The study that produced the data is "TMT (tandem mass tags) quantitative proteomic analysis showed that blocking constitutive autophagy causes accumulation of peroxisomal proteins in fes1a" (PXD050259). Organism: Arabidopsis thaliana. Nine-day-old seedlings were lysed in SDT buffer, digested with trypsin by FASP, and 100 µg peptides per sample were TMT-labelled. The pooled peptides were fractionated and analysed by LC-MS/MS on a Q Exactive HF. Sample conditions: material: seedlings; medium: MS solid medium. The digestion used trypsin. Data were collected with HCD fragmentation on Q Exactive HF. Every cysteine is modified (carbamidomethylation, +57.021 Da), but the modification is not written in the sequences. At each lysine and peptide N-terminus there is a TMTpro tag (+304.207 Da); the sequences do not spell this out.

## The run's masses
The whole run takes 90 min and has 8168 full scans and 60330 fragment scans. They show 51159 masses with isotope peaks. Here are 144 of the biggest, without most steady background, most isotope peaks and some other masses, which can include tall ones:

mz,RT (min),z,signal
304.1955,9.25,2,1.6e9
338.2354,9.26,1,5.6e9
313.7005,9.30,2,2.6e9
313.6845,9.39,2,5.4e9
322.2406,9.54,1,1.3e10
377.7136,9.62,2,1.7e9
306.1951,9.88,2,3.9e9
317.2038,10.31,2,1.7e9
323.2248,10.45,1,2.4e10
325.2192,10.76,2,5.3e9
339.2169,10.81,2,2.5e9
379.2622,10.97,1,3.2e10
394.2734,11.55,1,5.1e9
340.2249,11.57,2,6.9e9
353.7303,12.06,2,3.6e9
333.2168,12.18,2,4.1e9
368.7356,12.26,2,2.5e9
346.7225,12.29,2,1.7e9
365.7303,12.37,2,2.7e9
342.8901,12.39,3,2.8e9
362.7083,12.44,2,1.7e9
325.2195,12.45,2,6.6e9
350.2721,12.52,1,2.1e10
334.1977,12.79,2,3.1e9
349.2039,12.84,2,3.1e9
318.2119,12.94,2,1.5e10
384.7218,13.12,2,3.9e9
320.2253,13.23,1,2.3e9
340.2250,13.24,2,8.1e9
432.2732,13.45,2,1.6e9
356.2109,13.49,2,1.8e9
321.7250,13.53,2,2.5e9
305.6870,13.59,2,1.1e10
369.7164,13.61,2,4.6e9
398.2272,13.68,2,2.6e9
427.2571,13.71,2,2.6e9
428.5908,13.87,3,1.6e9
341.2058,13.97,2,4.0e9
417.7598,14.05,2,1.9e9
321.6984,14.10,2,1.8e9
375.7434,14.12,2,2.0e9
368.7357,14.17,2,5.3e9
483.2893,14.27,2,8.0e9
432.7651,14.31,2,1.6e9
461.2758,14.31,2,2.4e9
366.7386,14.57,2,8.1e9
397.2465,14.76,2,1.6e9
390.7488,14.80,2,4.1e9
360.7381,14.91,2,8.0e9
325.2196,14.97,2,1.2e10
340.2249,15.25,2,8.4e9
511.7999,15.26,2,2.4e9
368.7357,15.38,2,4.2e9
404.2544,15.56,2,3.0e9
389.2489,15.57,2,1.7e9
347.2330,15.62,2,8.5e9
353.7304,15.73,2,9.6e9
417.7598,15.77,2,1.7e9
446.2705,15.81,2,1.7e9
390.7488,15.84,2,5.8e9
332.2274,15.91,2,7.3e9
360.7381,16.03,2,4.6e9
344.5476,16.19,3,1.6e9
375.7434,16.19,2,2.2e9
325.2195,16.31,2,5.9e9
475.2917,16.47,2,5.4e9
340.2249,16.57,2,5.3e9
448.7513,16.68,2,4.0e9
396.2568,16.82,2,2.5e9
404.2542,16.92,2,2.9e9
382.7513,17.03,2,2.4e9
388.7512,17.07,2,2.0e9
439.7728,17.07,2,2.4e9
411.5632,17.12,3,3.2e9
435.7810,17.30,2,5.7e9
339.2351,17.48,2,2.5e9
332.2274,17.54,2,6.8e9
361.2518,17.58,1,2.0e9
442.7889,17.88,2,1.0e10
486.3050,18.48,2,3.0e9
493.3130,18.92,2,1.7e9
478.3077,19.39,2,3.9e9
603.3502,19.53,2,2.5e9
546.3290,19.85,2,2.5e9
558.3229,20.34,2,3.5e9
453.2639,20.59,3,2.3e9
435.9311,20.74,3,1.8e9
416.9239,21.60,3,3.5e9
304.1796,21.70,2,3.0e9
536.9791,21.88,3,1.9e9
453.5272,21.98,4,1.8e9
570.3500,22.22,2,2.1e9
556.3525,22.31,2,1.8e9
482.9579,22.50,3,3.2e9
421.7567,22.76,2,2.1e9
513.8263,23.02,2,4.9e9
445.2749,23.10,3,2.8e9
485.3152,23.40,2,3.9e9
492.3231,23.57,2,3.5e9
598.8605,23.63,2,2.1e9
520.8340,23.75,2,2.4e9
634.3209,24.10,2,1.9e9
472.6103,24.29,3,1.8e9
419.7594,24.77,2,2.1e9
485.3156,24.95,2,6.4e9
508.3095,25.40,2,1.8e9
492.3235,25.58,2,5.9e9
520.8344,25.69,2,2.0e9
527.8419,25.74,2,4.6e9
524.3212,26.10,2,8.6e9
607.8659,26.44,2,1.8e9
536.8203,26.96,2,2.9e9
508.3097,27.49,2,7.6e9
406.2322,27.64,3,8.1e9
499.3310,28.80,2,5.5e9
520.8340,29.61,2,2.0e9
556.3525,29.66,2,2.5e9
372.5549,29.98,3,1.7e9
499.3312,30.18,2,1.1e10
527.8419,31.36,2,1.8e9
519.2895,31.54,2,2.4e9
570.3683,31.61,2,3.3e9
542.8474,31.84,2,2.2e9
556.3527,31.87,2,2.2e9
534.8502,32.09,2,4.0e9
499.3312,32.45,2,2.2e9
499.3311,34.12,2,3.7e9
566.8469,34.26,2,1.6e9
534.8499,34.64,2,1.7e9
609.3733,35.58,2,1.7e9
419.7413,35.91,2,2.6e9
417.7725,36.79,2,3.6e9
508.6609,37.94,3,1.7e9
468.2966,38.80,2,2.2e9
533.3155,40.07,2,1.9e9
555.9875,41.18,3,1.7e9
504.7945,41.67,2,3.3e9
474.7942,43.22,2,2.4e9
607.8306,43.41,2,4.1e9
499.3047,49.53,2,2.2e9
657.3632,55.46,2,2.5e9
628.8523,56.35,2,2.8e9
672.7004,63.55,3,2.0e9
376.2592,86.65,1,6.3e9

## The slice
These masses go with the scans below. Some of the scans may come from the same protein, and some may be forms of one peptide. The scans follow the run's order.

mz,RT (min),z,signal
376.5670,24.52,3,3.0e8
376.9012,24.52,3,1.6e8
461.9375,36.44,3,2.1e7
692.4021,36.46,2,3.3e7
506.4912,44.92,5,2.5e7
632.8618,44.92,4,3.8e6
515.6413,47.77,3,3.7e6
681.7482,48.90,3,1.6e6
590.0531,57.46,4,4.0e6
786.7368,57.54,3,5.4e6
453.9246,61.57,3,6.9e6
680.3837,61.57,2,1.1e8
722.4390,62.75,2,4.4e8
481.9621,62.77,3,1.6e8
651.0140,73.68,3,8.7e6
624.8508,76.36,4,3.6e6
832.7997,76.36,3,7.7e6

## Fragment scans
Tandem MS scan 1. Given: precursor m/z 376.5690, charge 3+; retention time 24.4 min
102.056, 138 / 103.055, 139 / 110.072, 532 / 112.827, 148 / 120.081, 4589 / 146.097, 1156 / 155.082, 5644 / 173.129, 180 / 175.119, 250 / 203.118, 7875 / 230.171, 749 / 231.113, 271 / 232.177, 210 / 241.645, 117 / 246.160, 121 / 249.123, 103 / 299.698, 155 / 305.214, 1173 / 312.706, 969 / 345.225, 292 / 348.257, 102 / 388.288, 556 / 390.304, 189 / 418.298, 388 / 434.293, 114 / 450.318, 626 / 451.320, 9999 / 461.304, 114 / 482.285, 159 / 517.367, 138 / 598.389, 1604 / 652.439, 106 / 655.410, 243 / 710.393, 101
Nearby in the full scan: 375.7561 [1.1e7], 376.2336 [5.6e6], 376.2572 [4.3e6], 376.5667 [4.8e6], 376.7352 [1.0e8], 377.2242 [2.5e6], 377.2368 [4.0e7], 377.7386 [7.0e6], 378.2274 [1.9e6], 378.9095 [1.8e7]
What each peak is: 175.119: y1 +R; 345.225: y3 +AV; 482.285: y4 +H; 241.645: y4 2+; 710.393: y6 +VE; 418.298: b1 +I; 517.367: b2 +V; 390.304: a1; 102.056: immonium E; 110.072: immonium H; 305.214: tag ion
Best candidate: IVEHAVR, probability 90%
Protein: Large ribosomal subunit protein uL13c (RPL13, Q9SYL9)

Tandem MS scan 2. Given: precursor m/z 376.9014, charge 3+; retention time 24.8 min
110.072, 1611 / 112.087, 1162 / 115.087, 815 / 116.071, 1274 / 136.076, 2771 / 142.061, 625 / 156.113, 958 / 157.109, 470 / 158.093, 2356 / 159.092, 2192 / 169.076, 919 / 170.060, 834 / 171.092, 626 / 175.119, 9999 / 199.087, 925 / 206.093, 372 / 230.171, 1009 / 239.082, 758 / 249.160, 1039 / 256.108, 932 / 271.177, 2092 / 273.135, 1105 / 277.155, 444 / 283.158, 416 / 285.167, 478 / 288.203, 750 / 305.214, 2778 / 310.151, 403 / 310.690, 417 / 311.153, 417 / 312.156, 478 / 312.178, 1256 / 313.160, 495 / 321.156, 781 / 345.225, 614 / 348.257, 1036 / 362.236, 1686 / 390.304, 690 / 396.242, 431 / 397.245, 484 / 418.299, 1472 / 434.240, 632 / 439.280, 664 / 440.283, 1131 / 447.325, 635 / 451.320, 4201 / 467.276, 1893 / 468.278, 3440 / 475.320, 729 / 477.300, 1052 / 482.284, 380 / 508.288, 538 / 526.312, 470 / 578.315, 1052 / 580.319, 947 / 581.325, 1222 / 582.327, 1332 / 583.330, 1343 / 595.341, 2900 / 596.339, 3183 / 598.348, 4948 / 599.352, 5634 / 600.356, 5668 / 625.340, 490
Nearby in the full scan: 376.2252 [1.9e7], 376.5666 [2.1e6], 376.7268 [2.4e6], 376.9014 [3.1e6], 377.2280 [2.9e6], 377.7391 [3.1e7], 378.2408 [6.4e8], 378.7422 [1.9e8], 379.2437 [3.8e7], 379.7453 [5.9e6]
What each peak is: 175.119: y1 +R; 288.203: y2 +I; 345.225: y3 +G; 482.284: y4 +H; 418.299: b1 +I; 157.109: y1-H2O; 158.093: y1-NH3; 271.177: y2-NH3; 390.304: a1; 110.072: immonium H; 112.087: immonium R-NH3; 305.214: tag ion
Best candidate: IDIHGIR at M+1, probability 55%; alternatively IVEHAVR at M+1, probability 15%; alternatively anything else, probability 30%
More than one peptide fits the precursor and some of the fragments.

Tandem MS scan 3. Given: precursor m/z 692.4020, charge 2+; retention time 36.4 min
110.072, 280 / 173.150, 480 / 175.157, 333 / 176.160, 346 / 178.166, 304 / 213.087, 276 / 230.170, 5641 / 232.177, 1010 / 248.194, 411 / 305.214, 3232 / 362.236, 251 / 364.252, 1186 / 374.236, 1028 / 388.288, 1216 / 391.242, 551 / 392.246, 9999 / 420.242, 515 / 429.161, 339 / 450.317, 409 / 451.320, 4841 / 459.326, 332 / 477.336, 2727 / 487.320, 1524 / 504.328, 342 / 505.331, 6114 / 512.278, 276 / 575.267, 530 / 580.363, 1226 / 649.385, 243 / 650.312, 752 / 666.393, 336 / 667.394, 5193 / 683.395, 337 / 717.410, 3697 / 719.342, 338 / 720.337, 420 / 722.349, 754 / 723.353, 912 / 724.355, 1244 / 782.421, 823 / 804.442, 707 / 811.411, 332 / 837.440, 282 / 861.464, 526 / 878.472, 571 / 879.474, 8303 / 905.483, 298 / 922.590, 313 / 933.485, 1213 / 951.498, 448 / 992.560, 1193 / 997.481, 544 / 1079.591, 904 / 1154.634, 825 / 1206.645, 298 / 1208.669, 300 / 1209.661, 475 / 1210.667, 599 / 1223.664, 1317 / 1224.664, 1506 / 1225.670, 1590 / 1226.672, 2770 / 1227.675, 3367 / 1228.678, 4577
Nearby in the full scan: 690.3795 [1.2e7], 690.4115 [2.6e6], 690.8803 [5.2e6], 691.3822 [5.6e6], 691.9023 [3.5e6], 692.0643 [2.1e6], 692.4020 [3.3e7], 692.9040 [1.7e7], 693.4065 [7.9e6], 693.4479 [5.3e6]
What each peak is: 451.320: y1 +K; 580.363: y2 +E; 667.394: y3 +S; 782.421: y4 +D; 879.474: y5 +P; 992.560: y6 +L; 392.246: b1 +S; 505.331: b2 +L; 717.410: b4 +PD; 804.442: b5 +S; 933.485: b6 +E; 649.385: y3-H2O; 861.464: y5-H2O; 487.320: b2-H2O; 364.252: a1; 477.336: a2; 683.395: prec-H2O 2+; 213.087: int. PD; 429.161: int. PDSE; 305.214: tag ion
Best candidate: SLPDSEK, probability 99%
Protein: Glutathione S-transferase U20 (GSTU20, Q8L7C9) (or a close relative)

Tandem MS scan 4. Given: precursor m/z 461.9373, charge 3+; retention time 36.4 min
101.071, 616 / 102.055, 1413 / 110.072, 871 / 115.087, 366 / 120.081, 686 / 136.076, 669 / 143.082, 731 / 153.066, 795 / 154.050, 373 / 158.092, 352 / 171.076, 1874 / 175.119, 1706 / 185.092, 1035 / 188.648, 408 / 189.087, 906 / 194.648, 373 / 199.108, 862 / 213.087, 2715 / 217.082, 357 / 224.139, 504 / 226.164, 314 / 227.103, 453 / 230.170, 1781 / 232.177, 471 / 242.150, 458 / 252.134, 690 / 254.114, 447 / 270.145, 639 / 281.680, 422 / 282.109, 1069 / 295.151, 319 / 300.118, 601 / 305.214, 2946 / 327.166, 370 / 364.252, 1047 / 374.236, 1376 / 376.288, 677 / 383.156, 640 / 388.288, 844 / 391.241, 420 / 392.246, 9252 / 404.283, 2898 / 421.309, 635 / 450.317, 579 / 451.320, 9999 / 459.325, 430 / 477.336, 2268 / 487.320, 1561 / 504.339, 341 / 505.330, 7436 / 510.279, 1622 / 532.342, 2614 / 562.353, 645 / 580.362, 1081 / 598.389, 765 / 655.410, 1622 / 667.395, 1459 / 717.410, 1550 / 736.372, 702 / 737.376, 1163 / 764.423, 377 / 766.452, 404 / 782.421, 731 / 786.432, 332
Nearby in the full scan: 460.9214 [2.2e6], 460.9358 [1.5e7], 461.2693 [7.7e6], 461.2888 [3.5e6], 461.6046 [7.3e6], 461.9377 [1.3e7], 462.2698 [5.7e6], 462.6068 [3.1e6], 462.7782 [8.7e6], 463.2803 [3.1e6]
The same neutral mass as scan 3, in a different charge state and at about the same time. The peaks in common include that scan's b1, b2, b4, y1, y2, y3 and y4.
What each peak is: 451.320: y1 +K; 226.164: y1 2+; 580.362: y2 +E; 667.395: y3 +S; 782.421: y4 +D; 392.246: b1 +S; 505.330: b2 +L; 717.410: b4 +PD; 562.353: y2-H2O; 281.680: y2-H2O 2+; 487.320: b2-H2O; 786.432: b5-H2O; 364.252: a1; 477.336: a2; 185.092: int. PD-CO; 189.087: int. SE-CO; 213.087: int. PD; 217.082: int. SE; 282.109: int. PDS-H2O; 300.118: int. PDS; 102.055: immonium E; 305.214: tag ion
Best candidate: SLPDSEK, probability 99%
Protein: Glutathione S-transferase U20 (GSTU20, Q8L7C9) (or a close relative)

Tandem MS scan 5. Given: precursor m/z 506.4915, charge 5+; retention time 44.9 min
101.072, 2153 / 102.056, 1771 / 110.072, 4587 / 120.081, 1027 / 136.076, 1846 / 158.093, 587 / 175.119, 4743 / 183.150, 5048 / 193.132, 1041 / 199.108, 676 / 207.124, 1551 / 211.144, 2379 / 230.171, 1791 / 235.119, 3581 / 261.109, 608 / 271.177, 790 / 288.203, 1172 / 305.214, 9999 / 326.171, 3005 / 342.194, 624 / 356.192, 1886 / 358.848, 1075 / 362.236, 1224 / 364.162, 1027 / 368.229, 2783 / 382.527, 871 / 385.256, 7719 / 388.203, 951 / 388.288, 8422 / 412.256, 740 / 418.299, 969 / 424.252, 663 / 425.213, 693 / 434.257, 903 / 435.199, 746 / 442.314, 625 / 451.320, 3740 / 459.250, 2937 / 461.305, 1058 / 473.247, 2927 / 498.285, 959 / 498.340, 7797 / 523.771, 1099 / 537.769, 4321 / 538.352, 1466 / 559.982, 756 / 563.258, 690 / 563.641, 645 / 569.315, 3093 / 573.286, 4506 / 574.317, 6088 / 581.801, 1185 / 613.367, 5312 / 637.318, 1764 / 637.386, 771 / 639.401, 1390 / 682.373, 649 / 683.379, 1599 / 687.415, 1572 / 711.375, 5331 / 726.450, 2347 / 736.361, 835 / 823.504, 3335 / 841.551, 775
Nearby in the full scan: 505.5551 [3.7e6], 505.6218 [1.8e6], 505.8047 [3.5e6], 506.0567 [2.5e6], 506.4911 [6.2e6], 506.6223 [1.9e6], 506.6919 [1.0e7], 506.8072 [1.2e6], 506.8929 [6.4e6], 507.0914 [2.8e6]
What each peak is: 175.119: y1 +R; 288.203: y2 +I; 385.256: y3 +P; 193.132: y3 2+; 498.340: y4 +L; 613.367: y5 +D; 726.450: y6 +L; 823.504: y7 +P; 412.256: y7 2+; 362.236: b1 +G; 574.317: b3 +PD; 711.375: b4 +H; 356.192: b4 2+; 473.247: b6 2+ +PH; 537.769: b7 2+ +E; 358.848: b7 3+; 573.286: b8 2+ +A; 382.527: b8 3+; 637.318: b9 2+ +Q; 425.213: b9 3+; 569.315: b10 3+ +K; 158.093: y1-NH3; 271.177: y2-NH3; 368.229: y3-NH3; 683.379: a4; 183.150: int. PL-CO; 207.124: int. HP-CO; 211.144: int. PL; 235.119: int. HP; 326.171: int. PLD; 364.162: int. PHE; 435.199: int. PHEA; 563.258: int. PHEAQ; 101.072: immonium Q; 102.056: immonium E; 110.072: immonium H; 305.214: tag ion
Best candidate: GPDHPHEAQKPLDLPIR, probability 99%
Protein: Large ribosomal subunit protein uL13c (RPL13, Q9SYL9)

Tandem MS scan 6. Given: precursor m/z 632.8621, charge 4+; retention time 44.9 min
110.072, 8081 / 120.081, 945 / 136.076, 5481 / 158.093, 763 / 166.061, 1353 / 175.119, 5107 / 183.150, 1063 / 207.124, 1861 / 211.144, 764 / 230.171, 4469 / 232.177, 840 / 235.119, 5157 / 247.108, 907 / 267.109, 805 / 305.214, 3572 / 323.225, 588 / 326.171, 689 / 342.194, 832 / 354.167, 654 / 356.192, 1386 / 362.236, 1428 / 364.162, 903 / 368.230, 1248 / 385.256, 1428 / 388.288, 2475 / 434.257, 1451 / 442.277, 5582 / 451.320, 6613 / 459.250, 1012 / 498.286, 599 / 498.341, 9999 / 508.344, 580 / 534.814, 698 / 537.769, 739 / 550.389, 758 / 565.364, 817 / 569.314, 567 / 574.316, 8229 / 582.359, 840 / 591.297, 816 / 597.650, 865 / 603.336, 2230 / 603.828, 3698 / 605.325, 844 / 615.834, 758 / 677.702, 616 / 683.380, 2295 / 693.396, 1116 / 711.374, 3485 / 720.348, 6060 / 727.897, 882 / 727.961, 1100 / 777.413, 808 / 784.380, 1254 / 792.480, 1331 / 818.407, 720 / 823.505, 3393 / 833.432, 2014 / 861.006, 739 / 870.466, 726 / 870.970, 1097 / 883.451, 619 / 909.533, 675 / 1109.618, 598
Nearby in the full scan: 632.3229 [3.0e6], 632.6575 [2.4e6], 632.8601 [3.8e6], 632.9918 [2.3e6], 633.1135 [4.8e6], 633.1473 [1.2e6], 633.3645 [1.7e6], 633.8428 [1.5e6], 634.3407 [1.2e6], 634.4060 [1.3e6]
Same neutral mass as scan 5, at another charge and at about the same time. Shared peaks include scan 5's b4, b4 2+, b7 2+, b10 3+, y1, y3, y4 and y7.
What each peak is: 175.119: y1 +R; 385.256: y3 +PI; 498.341: y4 +L; 823.505: y7 +PLD; 727.961: y10 2+ +AQK; 792.480: y11 2+ +E; 861.006: y12 2+ +H; 909.533: y13 2+ +P; 362.236: b1 +G; 574.316: b3 +PD; 711.374: b4 +H; 356.192: b4 2+; 537.769: b7 2+ +PHE; 569.314: b10 3+ +AQK; 677.702: b13 3+ +PLD; 158.093: y1-NH3; 368.230: y3-NH3; 683.380: a4; 326.171: int. PLD; 364.162: int. PHE; 110.072: immonium H; 305.214: tag ion
Best candidate: GPDHPHEAQKPLDLPIR, probability 99%
Protein: Large ribosomal subunit protein uL13c (RPL13, Q9SYL9)

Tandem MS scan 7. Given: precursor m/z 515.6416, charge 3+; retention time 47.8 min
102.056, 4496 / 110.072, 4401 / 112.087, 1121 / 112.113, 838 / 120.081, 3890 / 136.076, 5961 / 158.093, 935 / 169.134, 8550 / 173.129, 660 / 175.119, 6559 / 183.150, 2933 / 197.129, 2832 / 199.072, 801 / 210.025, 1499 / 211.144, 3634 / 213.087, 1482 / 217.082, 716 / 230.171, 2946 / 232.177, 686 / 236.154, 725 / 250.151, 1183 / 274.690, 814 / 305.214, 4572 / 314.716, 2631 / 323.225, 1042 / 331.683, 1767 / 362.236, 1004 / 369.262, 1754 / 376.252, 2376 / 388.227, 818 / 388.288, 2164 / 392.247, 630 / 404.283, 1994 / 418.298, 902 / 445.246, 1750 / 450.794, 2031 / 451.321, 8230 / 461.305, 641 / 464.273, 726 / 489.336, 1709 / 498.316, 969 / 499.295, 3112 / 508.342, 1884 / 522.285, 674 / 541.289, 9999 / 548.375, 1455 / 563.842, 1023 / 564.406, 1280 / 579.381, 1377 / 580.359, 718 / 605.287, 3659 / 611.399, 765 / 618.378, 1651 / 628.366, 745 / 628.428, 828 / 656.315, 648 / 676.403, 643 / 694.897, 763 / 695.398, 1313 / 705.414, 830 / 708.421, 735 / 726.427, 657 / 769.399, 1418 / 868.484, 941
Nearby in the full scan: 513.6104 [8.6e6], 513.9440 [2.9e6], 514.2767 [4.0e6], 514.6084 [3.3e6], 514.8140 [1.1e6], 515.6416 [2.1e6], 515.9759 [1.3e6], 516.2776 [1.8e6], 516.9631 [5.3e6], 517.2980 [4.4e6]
What each peak is: 175.119: y1 +R; 628.428: y5; 314.716: y5 2+; 464.273: y8 2+ +SPD; 376.252: b1 +A; 489.336: b2 +L; 618.378: b3 +E; 705.414: b4 +S; 158.093: y1-NH3; 498.316: y4-NH3; 611.399: y5-NH3; 726.427: y6-NH3; 102.056: immonium E; 112.087: immonium R-NH3; 305.214: tag ion
Best candidate: ALESPDIALRR, probability 99%
Protein: Uncharacterized protein At5g03900, chloroplastic (At5g03900, Q8GW20)

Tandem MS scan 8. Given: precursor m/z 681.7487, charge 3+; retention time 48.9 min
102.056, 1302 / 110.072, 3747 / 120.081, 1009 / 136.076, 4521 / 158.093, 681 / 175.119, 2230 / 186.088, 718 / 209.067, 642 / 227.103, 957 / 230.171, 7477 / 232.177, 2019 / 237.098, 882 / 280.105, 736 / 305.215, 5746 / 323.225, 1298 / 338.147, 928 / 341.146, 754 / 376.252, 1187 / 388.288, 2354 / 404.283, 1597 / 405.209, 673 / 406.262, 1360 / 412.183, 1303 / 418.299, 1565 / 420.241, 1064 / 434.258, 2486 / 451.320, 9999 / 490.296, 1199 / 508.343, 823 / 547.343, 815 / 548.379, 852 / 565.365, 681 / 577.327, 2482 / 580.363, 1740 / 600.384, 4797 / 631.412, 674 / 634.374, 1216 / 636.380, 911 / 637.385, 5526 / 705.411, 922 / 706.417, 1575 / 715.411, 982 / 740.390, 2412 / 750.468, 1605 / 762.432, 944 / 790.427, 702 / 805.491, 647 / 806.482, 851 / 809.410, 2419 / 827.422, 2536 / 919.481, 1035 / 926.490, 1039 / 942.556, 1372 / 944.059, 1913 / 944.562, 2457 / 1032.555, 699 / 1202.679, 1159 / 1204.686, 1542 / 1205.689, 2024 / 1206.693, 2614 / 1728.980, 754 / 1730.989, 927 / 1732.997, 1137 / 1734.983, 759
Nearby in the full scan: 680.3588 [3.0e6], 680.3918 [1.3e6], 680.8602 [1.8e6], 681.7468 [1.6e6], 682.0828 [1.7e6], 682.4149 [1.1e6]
What each peak is: 451.320: y1 +K; 805.491: y8 2+; 434.258: b1 +E; 547.343: b2 +L; 790.427: b4 +NE; 1032.555: b6 +EL; 406.262: a1; 762.432: a4; 102.056: immonium E; 305.215: tag ion
Best candidate: ELNEELQKK, probability 85%; alternatively anything else, probability 15%
Protein: ABSCISIC ACID-INSENSITIVE 5-like protein 6 (ABF3, Q9M7Q3)

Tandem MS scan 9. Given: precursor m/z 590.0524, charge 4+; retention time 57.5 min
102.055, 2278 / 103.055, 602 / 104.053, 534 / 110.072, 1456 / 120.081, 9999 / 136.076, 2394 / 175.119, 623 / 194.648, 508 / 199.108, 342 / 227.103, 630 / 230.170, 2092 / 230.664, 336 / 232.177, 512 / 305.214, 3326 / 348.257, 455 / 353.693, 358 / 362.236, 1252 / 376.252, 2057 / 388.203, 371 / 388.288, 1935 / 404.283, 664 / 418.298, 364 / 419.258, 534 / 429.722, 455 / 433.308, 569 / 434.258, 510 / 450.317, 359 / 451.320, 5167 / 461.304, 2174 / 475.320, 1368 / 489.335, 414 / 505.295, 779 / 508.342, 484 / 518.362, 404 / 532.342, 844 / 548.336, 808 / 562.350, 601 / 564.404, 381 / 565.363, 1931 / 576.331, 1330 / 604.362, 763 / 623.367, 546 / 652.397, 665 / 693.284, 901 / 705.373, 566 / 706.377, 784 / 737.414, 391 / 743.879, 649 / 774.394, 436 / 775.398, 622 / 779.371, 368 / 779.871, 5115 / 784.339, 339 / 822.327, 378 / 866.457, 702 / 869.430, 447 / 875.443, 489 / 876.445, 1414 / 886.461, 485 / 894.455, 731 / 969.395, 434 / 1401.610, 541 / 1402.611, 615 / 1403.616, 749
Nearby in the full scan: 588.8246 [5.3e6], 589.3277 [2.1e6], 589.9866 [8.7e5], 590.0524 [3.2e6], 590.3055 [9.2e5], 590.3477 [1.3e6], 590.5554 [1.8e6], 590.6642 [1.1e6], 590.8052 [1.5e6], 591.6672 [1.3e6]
What each peak is: 451.320: y1 +K; 565.363: y2 +N; 652.397: y3 +S; 362.236: b1 +G; 461.304: b2 +V; 737.414: b4 +EF; 866.457: b5 +E; 779.871: b10 2+; 548.336: y2-NH3; 433.308: a2; 562.350: a3; 102.055: immonium E; 120.081: immonium F; 136.076: immonium Y; 305.214: tag ion
Best candidate: GVEFEYREEDFSNK, probability 99%
Protein: Glutathione S-transferase U20 (GSTU20, Q8L7C9)

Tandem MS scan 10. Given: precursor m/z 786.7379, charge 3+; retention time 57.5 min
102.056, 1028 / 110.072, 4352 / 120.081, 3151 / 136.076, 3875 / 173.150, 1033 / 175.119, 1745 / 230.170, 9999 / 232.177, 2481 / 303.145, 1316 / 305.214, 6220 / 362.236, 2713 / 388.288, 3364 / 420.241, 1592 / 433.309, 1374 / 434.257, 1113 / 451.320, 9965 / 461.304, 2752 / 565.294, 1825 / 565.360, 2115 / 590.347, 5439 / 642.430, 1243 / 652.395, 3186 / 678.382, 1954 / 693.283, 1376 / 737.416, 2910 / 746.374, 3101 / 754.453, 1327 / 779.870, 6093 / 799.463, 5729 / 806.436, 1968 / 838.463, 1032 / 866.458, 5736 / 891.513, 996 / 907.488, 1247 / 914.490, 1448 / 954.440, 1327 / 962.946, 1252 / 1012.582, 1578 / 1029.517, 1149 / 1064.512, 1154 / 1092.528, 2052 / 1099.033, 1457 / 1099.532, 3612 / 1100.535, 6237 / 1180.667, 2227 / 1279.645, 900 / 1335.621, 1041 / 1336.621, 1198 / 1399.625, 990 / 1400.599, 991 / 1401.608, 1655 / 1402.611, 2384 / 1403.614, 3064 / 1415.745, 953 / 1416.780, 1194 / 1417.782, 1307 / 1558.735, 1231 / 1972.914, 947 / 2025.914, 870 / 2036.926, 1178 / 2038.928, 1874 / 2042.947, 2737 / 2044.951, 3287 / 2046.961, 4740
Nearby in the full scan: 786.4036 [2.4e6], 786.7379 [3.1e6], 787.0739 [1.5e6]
What each peak is: 451.320: y1 +K; 565.360: y2 +N; 652.395: y3 +S; 799.463: y4 +F; 914.490: y5 +D; 746.374: y9 2+; 362.236: b1 +G; 461.304: b2 +V; 590.347: b3 +E; 737.416: b4 +F; 866.458: b5 +E; 1029.517: b6 +Y; 1558.735: b10; 779.870: b10 2+; 433.309: a2; 838.463: a5; 102.056: immonium E; 120.081: immonium F; 136.076: immonium Y; 305.214: tag ion
Best candidate: GVEFEYREEDFSNK at M+1, probability 99%
Protein: Glutathione S-transferase U20 (GSTU20, Q8L7C9)

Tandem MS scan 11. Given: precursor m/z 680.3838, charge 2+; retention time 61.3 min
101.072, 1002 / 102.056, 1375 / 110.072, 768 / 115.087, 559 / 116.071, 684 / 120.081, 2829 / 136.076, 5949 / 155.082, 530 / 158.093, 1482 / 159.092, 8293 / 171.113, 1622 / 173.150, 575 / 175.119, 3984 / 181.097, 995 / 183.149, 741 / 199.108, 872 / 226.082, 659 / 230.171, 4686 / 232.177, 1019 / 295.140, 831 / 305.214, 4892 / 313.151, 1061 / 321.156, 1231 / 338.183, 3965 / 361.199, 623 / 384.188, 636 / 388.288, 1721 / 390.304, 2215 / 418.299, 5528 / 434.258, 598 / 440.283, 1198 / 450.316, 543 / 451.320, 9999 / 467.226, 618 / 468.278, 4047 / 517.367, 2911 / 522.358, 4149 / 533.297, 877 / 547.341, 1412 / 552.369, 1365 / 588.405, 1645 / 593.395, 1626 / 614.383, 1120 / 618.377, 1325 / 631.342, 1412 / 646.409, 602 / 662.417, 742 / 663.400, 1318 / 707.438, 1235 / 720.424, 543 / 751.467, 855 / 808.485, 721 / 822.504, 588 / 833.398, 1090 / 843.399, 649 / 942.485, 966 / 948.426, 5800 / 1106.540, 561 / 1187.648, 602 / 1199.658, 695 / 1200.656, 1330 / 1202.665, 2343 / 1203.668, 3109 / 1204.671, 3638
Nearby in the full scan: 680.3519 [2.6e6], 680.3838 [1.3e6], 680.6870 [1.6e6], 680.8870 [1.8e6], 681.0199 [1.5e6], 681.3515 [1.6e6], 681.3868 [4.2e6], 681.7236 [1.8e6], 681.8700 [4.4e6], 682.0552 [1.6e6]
What each peak is: 175.119: y1 +R; 338.183: y2 +Y; 467.226: y3 +E; 843.399: y7; 418.299: b1 +I; 517.367: b2 +V; 588.405: b3 +A; 751.467: b4 +Y; 822.504: b5 +A; 158.093: y1-NH3; 321.156: y2-NH3; 390.304: a1; 102.056: immonium E; 136.076: immonium Y; 305.214: tag ion
Best candidate: IVAYAAEYR, probability 99%
Protein: Glutathione S-transferase U20 (GSTU20, Q8L7C9)

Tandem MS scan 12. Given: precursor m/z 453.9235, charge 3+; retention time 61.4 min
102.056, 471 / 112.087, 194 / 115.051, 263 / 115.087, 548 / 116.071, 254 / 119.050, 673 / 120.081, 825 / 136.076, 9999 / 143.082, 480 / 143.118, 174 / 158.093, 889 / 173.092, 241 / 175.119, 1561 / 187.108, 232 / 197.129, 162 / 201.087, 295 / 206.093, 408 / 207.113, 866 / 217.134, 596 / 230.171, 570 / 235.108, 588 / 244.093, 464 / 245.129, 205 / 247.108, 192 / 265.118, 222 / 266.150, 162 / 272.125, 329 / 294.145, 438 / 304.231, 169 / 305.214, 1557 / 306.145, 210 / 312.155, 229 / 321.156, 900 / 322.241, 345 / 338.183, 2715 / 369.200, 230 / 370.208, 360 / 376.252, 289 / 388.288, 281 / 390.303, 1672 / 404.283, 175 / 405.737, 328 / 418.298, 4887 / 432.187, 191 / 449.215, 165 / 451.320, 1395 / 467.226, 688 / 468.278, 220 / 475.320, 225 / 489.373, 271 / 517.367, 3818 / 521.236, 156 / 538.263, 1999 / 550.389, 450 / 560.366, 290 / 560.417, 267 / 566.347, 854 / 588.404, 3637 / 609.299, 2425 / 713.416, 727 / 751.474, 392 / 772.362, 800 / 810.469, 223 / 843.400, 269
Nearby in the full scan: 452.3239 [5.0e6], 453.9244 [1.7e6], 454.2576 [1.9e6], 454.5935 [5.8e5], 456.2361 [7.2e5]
Same neutral mass as scan 11, in a different charge state and at about the same time. Shared peaks include that scan's b1, b2, b3, b4, y1, y2, y3 and y7.
What each peak is: 175.119: y1 +R; 338.183: y2 +Y; 467.226: y3 +E; 538.263: y4 +A; 609.299: y5 +A; 772.362: y6 +Y; 843.400: y7 +A; 418.298: b1 +I; 517.367: b2 +V; 588.404: b3 +A; 751.474: b4 +Y; 158.093: y1-NH3; 321.156: y2-NH3; 449.215: y3-H2O; 521.236: y4-NH3; 390.303: a1; 489.373: a2; 115.087: int. AA-CO; 143.082: int. AA; 173.092: int. AE-CO; 201.087: int. AE; 207.113: int. AY-CO; 235.108: int. AY; 272.125: int. AAE; 306.145: int. AYA; 102.056: immonium E; 112.087: immonium R-NH3; 136.076: immonium Y; 305.214: tag ion
Best candidate: IVAYAAEYR, probability 99%
Protein: Glutathione S-transferase U20 (GSTU20, Q8L7C9)

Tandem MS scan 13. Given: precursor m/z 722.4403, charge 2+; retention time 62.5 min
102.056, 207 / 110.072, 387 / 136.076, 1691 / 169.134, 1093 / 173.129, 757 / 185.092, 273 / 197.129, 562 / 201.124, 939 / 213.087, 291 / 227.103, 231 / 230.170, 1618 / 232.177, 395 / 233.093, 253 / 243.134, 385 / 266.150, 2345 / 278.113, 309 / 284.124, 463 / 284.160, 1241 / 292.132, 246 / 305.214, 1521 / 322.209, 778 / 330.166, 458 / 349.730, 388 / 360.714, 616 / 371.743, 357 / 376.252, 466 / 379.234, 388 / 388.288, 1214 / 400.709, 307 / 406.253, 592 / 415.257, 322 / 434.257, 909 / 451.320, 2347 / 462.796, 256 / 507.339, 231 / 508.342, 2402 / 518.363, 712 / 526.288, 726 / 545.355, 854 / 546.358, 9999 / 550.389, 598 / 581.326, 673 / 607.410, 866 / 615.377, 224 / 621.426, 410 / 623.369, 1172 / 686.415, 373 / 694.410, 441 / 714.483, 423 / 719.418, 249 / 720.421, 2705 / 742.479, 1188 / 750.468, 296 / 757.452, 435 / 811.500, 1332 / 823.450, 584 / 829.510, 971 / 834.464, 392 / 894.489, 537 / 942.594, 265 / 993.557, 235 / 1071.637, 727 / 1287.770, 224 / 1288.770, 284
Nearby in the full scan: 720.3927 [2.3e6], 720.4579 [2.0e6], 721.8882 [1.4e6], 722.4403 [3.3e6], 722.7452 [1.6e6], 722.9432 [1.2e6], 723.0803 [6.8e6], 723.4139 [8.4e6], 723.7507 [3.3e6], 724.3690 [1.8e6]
What each peak is: 451.320: y1 +K; 550.389: y2 +V; 621.426: y3 +A; 750.468: y4 +E; 434.257: b1 +E; 581.326: b2 +F; 694.410: b3 +I; 823.450: b4 +E; 894.489: b5 +A; 993.557: b6 +V; 102.056: immonium E; 305.214: tag ion
Best candidate: EFIEAVK, probability 90%
Protein: Glutathione S-transferase U20 (GSTU20, Q8L7C9)

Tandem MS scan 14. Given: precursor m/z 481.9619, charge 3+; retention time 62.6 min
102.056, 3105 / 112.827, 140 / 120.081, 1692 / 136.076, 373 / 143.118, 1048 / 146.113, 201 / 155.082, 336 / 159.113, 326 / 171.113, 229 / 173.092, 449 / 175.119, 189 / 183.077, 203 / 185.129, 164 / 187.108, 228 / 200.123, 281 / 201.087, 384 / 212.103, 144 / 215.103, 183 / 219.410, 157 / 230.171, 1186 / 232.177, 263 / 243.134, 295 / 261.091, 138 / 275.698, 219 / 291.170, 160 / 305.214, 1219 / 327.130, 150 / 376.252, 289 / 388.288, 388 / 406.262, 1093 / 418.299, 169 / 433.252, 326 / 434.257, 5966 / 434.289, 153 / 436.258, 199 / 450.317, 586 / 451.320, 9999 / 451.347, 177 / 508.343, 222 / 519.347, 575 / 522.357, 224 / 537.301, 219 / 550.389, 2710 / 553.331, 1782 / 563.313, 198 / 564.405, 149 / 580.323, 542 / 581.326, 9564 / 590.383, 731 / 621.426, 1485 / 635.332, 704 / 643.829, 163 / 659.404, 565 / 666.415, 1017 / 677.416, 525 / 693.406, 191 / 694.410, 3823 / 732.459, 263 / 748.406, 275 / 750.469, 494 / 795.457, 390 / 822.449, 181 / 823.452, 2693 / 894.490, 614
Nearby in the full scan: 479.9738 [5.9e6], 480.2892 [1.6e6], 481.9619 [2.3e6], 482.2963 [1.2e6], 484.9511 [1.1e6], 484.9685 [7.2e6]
Same neutral mass as scan 13, at another charge and at about the same time. Recurring here: scan 13's b2, b3, b4, b5, y1, y2, y3 and y4.
What each peak is: 451.320: y1 +K; 550.389: y2 +V; 275.698: y2 2+; 621.426: y3 +A; 750.469: y4 +E; 434.257: b1 +E; 581.326: b2 +F; 694.410: b3 +I; 823.452: b4 +E; 894.490: b5 +A; 434.289: y1-NH3; 732.459: y4-H2O; 563.313: b2-H2O; 406.262: a1; 553.331: a2; 666.415: a3; 795.457: a4; 143.118: int. AV-CO; 171.113: int. AV; 173.092: int. EA-CO; 183.077: int. EA-H2O; 201.087: int. EA; 243.134: int. IE; 102.056: immonium E; 120.081: immonium F; 305.214: tag ion
Best candidate: EFIEAVK, probability 99%
Protein: Glutathione S-transferase U20 (GSTU20, Q8L7C9)

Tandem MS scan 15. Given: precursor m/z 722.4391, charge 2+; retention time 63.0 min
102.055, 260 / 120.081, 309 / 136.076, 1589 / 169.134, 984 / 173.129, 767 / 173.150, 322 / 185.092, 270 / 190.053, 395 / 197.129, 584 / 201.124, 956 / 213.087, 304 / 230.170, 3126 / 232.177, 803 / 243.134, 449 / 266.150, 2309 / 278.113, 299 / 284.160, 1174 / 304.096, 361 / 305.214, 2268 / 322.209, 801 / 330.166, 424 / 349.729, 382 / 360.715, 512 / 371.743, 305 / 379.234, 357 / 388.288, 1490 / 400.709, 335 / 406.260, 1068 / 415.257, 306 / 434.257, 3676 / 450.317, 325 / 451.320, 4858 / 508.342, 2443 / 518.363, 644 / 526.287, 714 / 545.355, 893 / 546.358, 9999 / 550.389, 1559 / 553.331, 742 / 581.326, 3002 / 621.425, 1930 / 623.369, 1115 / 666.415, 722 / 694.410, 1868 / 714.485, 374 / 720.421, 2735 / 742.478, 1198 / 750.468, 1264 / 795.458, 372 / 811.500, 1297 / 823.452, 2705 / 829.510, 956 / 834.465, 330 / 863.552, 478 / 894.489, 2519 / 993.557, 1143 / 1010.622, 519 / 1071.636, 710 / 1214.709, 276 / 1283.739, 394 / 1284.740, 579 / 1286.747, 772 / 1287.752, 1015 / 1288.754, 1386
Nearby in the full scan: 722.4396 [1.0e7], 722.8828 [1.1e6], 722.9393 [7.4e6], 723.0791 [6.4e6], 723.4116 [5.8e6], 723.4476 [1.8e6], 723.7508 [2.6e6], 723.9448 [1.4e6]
The same neutral mass as scan 14, in a different charge state and at about the same time. The peaks in common include scan 14's b2, b3, b4, b5, y1, y2, y3 and y4.
What each peak is: 451.320: y1 +K; 550.389: y2 +V; 621.425: y3 +A; 750.468: y4 +E; 863.552: y5 +I; 1010.622: y6 +F; 434.257: b1 +E; 581.326: b2 +F; 694.410: b3 +I; 823.452: b4 +E; 894.489: b5 +A; 993.557: b6 +V; 406.260: a1; 553.331: a2; 666.415: a3; 795.458: a4; 102.055: immonium E; 120.081: immonium F; 305.214: tag ion
Best candidate: EFIEAVK, probability 99%
Protein: Glutathione S-transferase U20 (GSTU20, Q8L7C9)

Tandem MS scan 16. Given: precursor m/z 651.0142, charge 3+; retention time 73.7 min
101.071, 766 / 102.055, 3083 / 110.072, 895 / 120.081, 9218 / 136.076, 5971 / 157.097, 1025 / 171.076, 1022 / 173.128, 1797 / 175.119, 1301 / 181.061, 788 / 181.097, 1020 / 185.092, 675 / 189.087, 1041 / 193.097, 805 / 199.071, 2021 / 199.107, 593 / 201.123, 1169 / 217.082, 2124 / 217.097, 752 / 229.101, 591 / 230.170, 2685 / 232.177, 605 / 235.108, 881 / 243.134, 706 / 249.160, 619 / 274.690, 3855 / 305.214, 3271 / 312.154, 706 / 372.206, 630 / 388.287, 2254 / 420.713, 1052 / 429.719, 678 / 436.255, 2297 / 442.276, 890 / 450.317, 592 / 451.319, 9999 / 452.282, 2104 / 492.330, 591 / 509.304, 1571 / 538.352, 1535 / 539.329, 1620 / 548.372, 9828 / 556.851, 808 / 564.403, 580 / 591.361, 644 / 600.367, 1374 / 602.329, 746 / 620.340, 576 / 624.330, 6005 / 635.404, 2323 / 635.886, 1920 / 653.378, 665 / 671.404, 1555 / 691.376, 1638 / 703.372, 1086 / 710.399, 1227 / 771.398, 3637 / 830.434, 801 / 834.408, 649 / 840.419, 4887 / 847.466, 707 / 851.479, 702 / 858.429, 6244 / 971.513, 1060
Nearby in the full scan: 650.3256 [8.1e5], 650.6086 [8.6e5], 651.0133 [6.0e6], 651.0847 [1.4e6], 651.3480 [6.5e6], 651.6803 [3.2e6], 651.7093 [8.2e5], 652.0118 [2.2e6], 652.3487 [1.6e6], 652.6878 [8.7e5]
What each peak is: 451.319: y1 +K; 548.372: y2 +P; 274.690: y2 2+; 635.404: y3 +S; 851.479: y5 +SE; 452.282: b1 +F; 509.304: b2 +G; 624.330: b3 +N(deam); 771.398: b4 +F; 858.429: b5 +S; 971.513: b6 +I; 840.419: b5-H2O; 830.434: a5; 157.097: int. SP-CO; 173.128: int. SI-CO; 185.092: int. SP; 189.087: int. ES-CO; 199.071: int. ES-H2O; 201.123: int. SI; 217.082: int. ES; 217.097: int. FS-H2O; 235.108: int. FS; 243.134: int. IE; 102.055: immonium E; 120.081: immonium F; 305.214: tag ion
Best candidate: FGN(deam)FSIESESPK, probability 99%
Protein: Glutathione S-transferase U20 (GSTU20, Q8L7C9)

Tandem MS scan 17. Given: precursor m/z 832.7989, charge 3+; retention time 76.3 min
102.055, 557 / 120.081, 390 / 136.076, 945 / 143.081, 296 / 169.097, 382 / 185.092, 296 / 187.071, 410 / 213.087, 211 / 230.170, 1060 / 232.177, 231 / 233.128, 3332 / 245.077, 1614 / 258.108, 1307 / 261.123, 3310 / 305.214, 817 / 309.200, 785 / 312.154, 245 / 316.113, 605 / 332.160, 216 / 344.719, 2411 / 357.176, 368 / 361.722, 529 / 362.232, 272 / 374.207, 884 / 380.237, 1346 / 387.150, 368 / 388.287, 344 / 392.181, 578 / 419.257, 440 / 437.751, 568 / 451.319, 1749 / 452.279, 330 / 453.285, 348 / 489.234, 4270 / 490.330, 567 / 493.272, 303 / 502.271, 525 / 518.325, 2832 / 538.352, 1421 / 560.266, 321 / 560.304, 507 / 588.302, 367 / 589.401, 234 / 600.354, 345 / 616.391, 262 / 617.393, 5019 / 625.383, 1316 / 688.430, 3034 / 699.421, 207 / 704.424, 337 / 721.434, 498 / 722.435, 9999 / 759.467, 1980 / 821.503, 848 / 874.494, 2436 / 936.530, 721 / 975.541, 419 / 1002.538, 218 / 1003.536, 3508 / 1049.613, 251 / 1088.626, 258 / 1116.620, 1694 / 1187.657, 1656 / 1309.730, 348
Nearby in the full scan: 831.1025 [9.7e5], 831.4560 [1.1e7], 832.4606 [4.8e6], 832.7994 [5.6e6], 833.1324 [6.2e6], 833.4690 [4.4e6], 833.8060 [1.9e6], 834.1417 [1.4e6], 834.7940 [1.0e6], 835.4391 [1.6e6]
What each peak is: 451.319: y1 +K; 538.352: y2 +S; 625.383: y3 +S; 722.435: y4 +P; 361.722: y4 2+; 821.503: y5 +V; 936.530: y6 +D; 1049.613: y7 +L; 1309.730: y9 +PY; 362.232: b1 +G; 419.257: b2 +G; 518.325: b3 +V; 617.393: b4 +V; 688.430: b5 +A; 759.467: b6 +A; 874.494: b7 +D; 1003.536: b8 +E; 1116.620: b9 +L; 1187.657: b10 +A; 704.424: y4-H2O; 490.330: a3; 589.401: a4; 975.541: a8; 1088.626: a9; 143.081: int. AA; 169.097: int. AP; 185.092: int. PS; 187.071: int. AD; 233.128: int. PY-CO; 245.077: int. DE; 258.108: int. AAD; 261.123: int. PY; 312.154: int. DVP; 316.113: int. ADE; 332.160: int. APY; 357.176: int. VAAD; 374.207: int. PYL; 387.150: int. AADE; 392.181: int. YLD; 489.234: int. PYLD; 588.302: int. PYLDV; 102.055: immonium E; 136.076: immonium Y; 305.214: tag ion
Best candidate: GGVVAADELAPYLDVPSSK, probability 99%
Protein: Uncharacterized protein At5g03900, chloroplastic (At5g03900, Q8GW20)

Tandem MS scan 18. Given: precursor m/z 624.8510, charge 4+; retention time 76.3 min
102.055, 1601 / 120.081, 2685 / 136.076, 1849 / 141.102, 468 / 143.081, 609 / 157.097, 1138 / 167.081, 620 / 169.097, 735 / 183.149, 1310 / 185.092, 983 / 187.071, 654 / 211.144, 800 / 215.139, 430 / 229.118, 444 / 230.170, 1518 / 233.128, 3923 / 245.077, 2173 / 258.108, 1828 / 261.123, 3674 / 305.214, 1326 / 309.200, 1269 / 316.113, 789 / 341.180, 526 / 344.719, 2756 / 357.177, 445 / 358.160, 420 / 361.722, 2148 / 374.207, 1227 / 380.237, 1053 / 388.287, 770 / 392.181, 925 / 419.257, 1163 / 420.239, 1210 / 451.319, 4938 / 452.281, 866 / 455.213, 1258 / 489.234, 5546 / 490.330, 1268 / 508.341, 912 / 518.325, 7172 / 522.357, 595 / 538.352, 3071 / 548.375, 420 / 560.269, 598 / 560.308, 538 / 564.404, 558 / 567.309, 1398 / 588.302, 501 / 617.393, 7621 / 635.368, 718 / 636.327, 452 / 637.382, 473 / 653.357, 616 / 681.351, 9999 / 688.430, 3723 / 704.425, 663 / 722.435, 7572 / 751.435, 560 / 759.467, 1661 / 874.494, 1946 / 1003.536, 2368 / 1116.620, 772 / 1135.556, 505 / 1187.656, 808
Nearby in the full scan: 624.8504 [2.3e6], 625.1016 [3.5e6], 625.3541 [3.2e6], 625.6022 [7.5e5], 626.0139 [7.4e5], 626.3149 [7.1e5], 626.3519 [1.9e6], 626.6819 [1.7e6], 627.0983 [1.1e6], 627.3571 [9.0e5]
The same neutral mass as scan 17, at another charge and at about the same time. Recurring here: that scan's b7, b8, b9, b10, y1, y2, y4 and y4 2+.
What each peak is: 451.319: y1 +K; 538.352: y2 +S; 722.435: y4 +PS; 361.722: y4 2+; 419.257: b2 +GG; 518.325: b3 +V; 617.393: b4 +V; 688.430: b5 +A; 759.467: b6 +A; 874.494: b7 +D; 1003.536: b8 +E; 1116.620: b9 +L; 1187.656: b10 +A; 704.425: y4-H2O; 490.330: a3; 141.102: int. AP-CO; 143.081: int. AA; 157.097: int. GV; 167.081: int. PS-H2O; 169.097: int. AP; 185.092: int. PS; 187.071: int. AD; 229.118: int. LD; 233.128: int. PY-CO; 245.077: int. DE; 258.108: int. AAD; 261.123: int. PY; 316.113: int. ADE; 357.177: int. VAAD; 358.160: int. DEL; 374.207: int. PYL; 392.181: int. YLD; 489.234: int. PYLD; 588.302: int. PYLDV; 102.055: immonium E; 136.076: immonium Y; 305.214: tag ion
Best candidate: GGVVAADELAPYLDVPSSK, probability 99%
Protein: Uncharacterized protein At5g03900, chloroplastic (At5g03900, Q8GW20)

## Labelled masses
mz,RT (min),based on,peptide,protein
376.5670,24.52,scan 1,IVEHAVR,RPL13
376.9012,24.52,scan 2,IDIHGIR at M+1 (uncertain),-
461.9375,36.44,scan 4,SLPDSEK,GSTU20 (or a close relative)
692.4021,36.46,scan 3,SLPDSEK,GSTU20 (or a close relative)
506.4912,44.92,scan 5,GPDHPHEAQKPLDLPIR,RPL13
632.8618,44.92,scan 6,GPDHPHEAQKPLDLPIR,RPL13
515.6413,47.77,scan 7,ALESPDIALRR,At5g03900
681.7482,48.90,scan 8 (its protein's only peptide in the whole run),ELNEELQKK,ABF3 (rests on one peptide)
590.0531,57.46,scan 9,GVEFEYREEDFSNK,GSTU20
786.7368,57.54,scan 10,GVEFEYREEDFSNK at M+1,GSTU20
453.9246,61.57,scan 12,IVAYAAEYR,GSTU20
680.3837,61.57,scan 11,IVAYAAEYR,GSTU20
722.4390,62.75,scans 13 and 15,EFIEAVK,GSTU20
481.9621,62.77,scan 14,EFIEAVK,GSTU20
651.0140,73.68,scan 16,FGN(deam)FSIESESPK,GSTU20
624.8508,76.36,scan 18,GGVVAADELAPYLDVPSSK,At5g03900
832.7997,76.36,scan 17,GGVVAADELAPYLDVPSSK,At5g03900

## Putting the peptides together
- Scans 1, 5 and 6: 2 peptides of Large ribosomal subunit protein uL13c (RPL13, Q9SYL9). These scans cover residues 190-196 and 217-233 of its 241 residues.
- Scans 3, 4, 9, 10, 11, 12, 13, 14, 15 and 16: 5 peptides of Glutathione S-transferase U20 (GSTU20, Q8L7C9). These scans cover residues 27-40, 127-133, 170-181 and 198-213 of its 217 residues. 1 of the peptides could also come from a close relative.
- Scans 7, 17 and 18: 2 peptides of Uncharacterized protein At5g03900, chloroplastic (At5g03900, Q8GW20). These scans cover residues 289-307 and 465-475 of its 523 residues.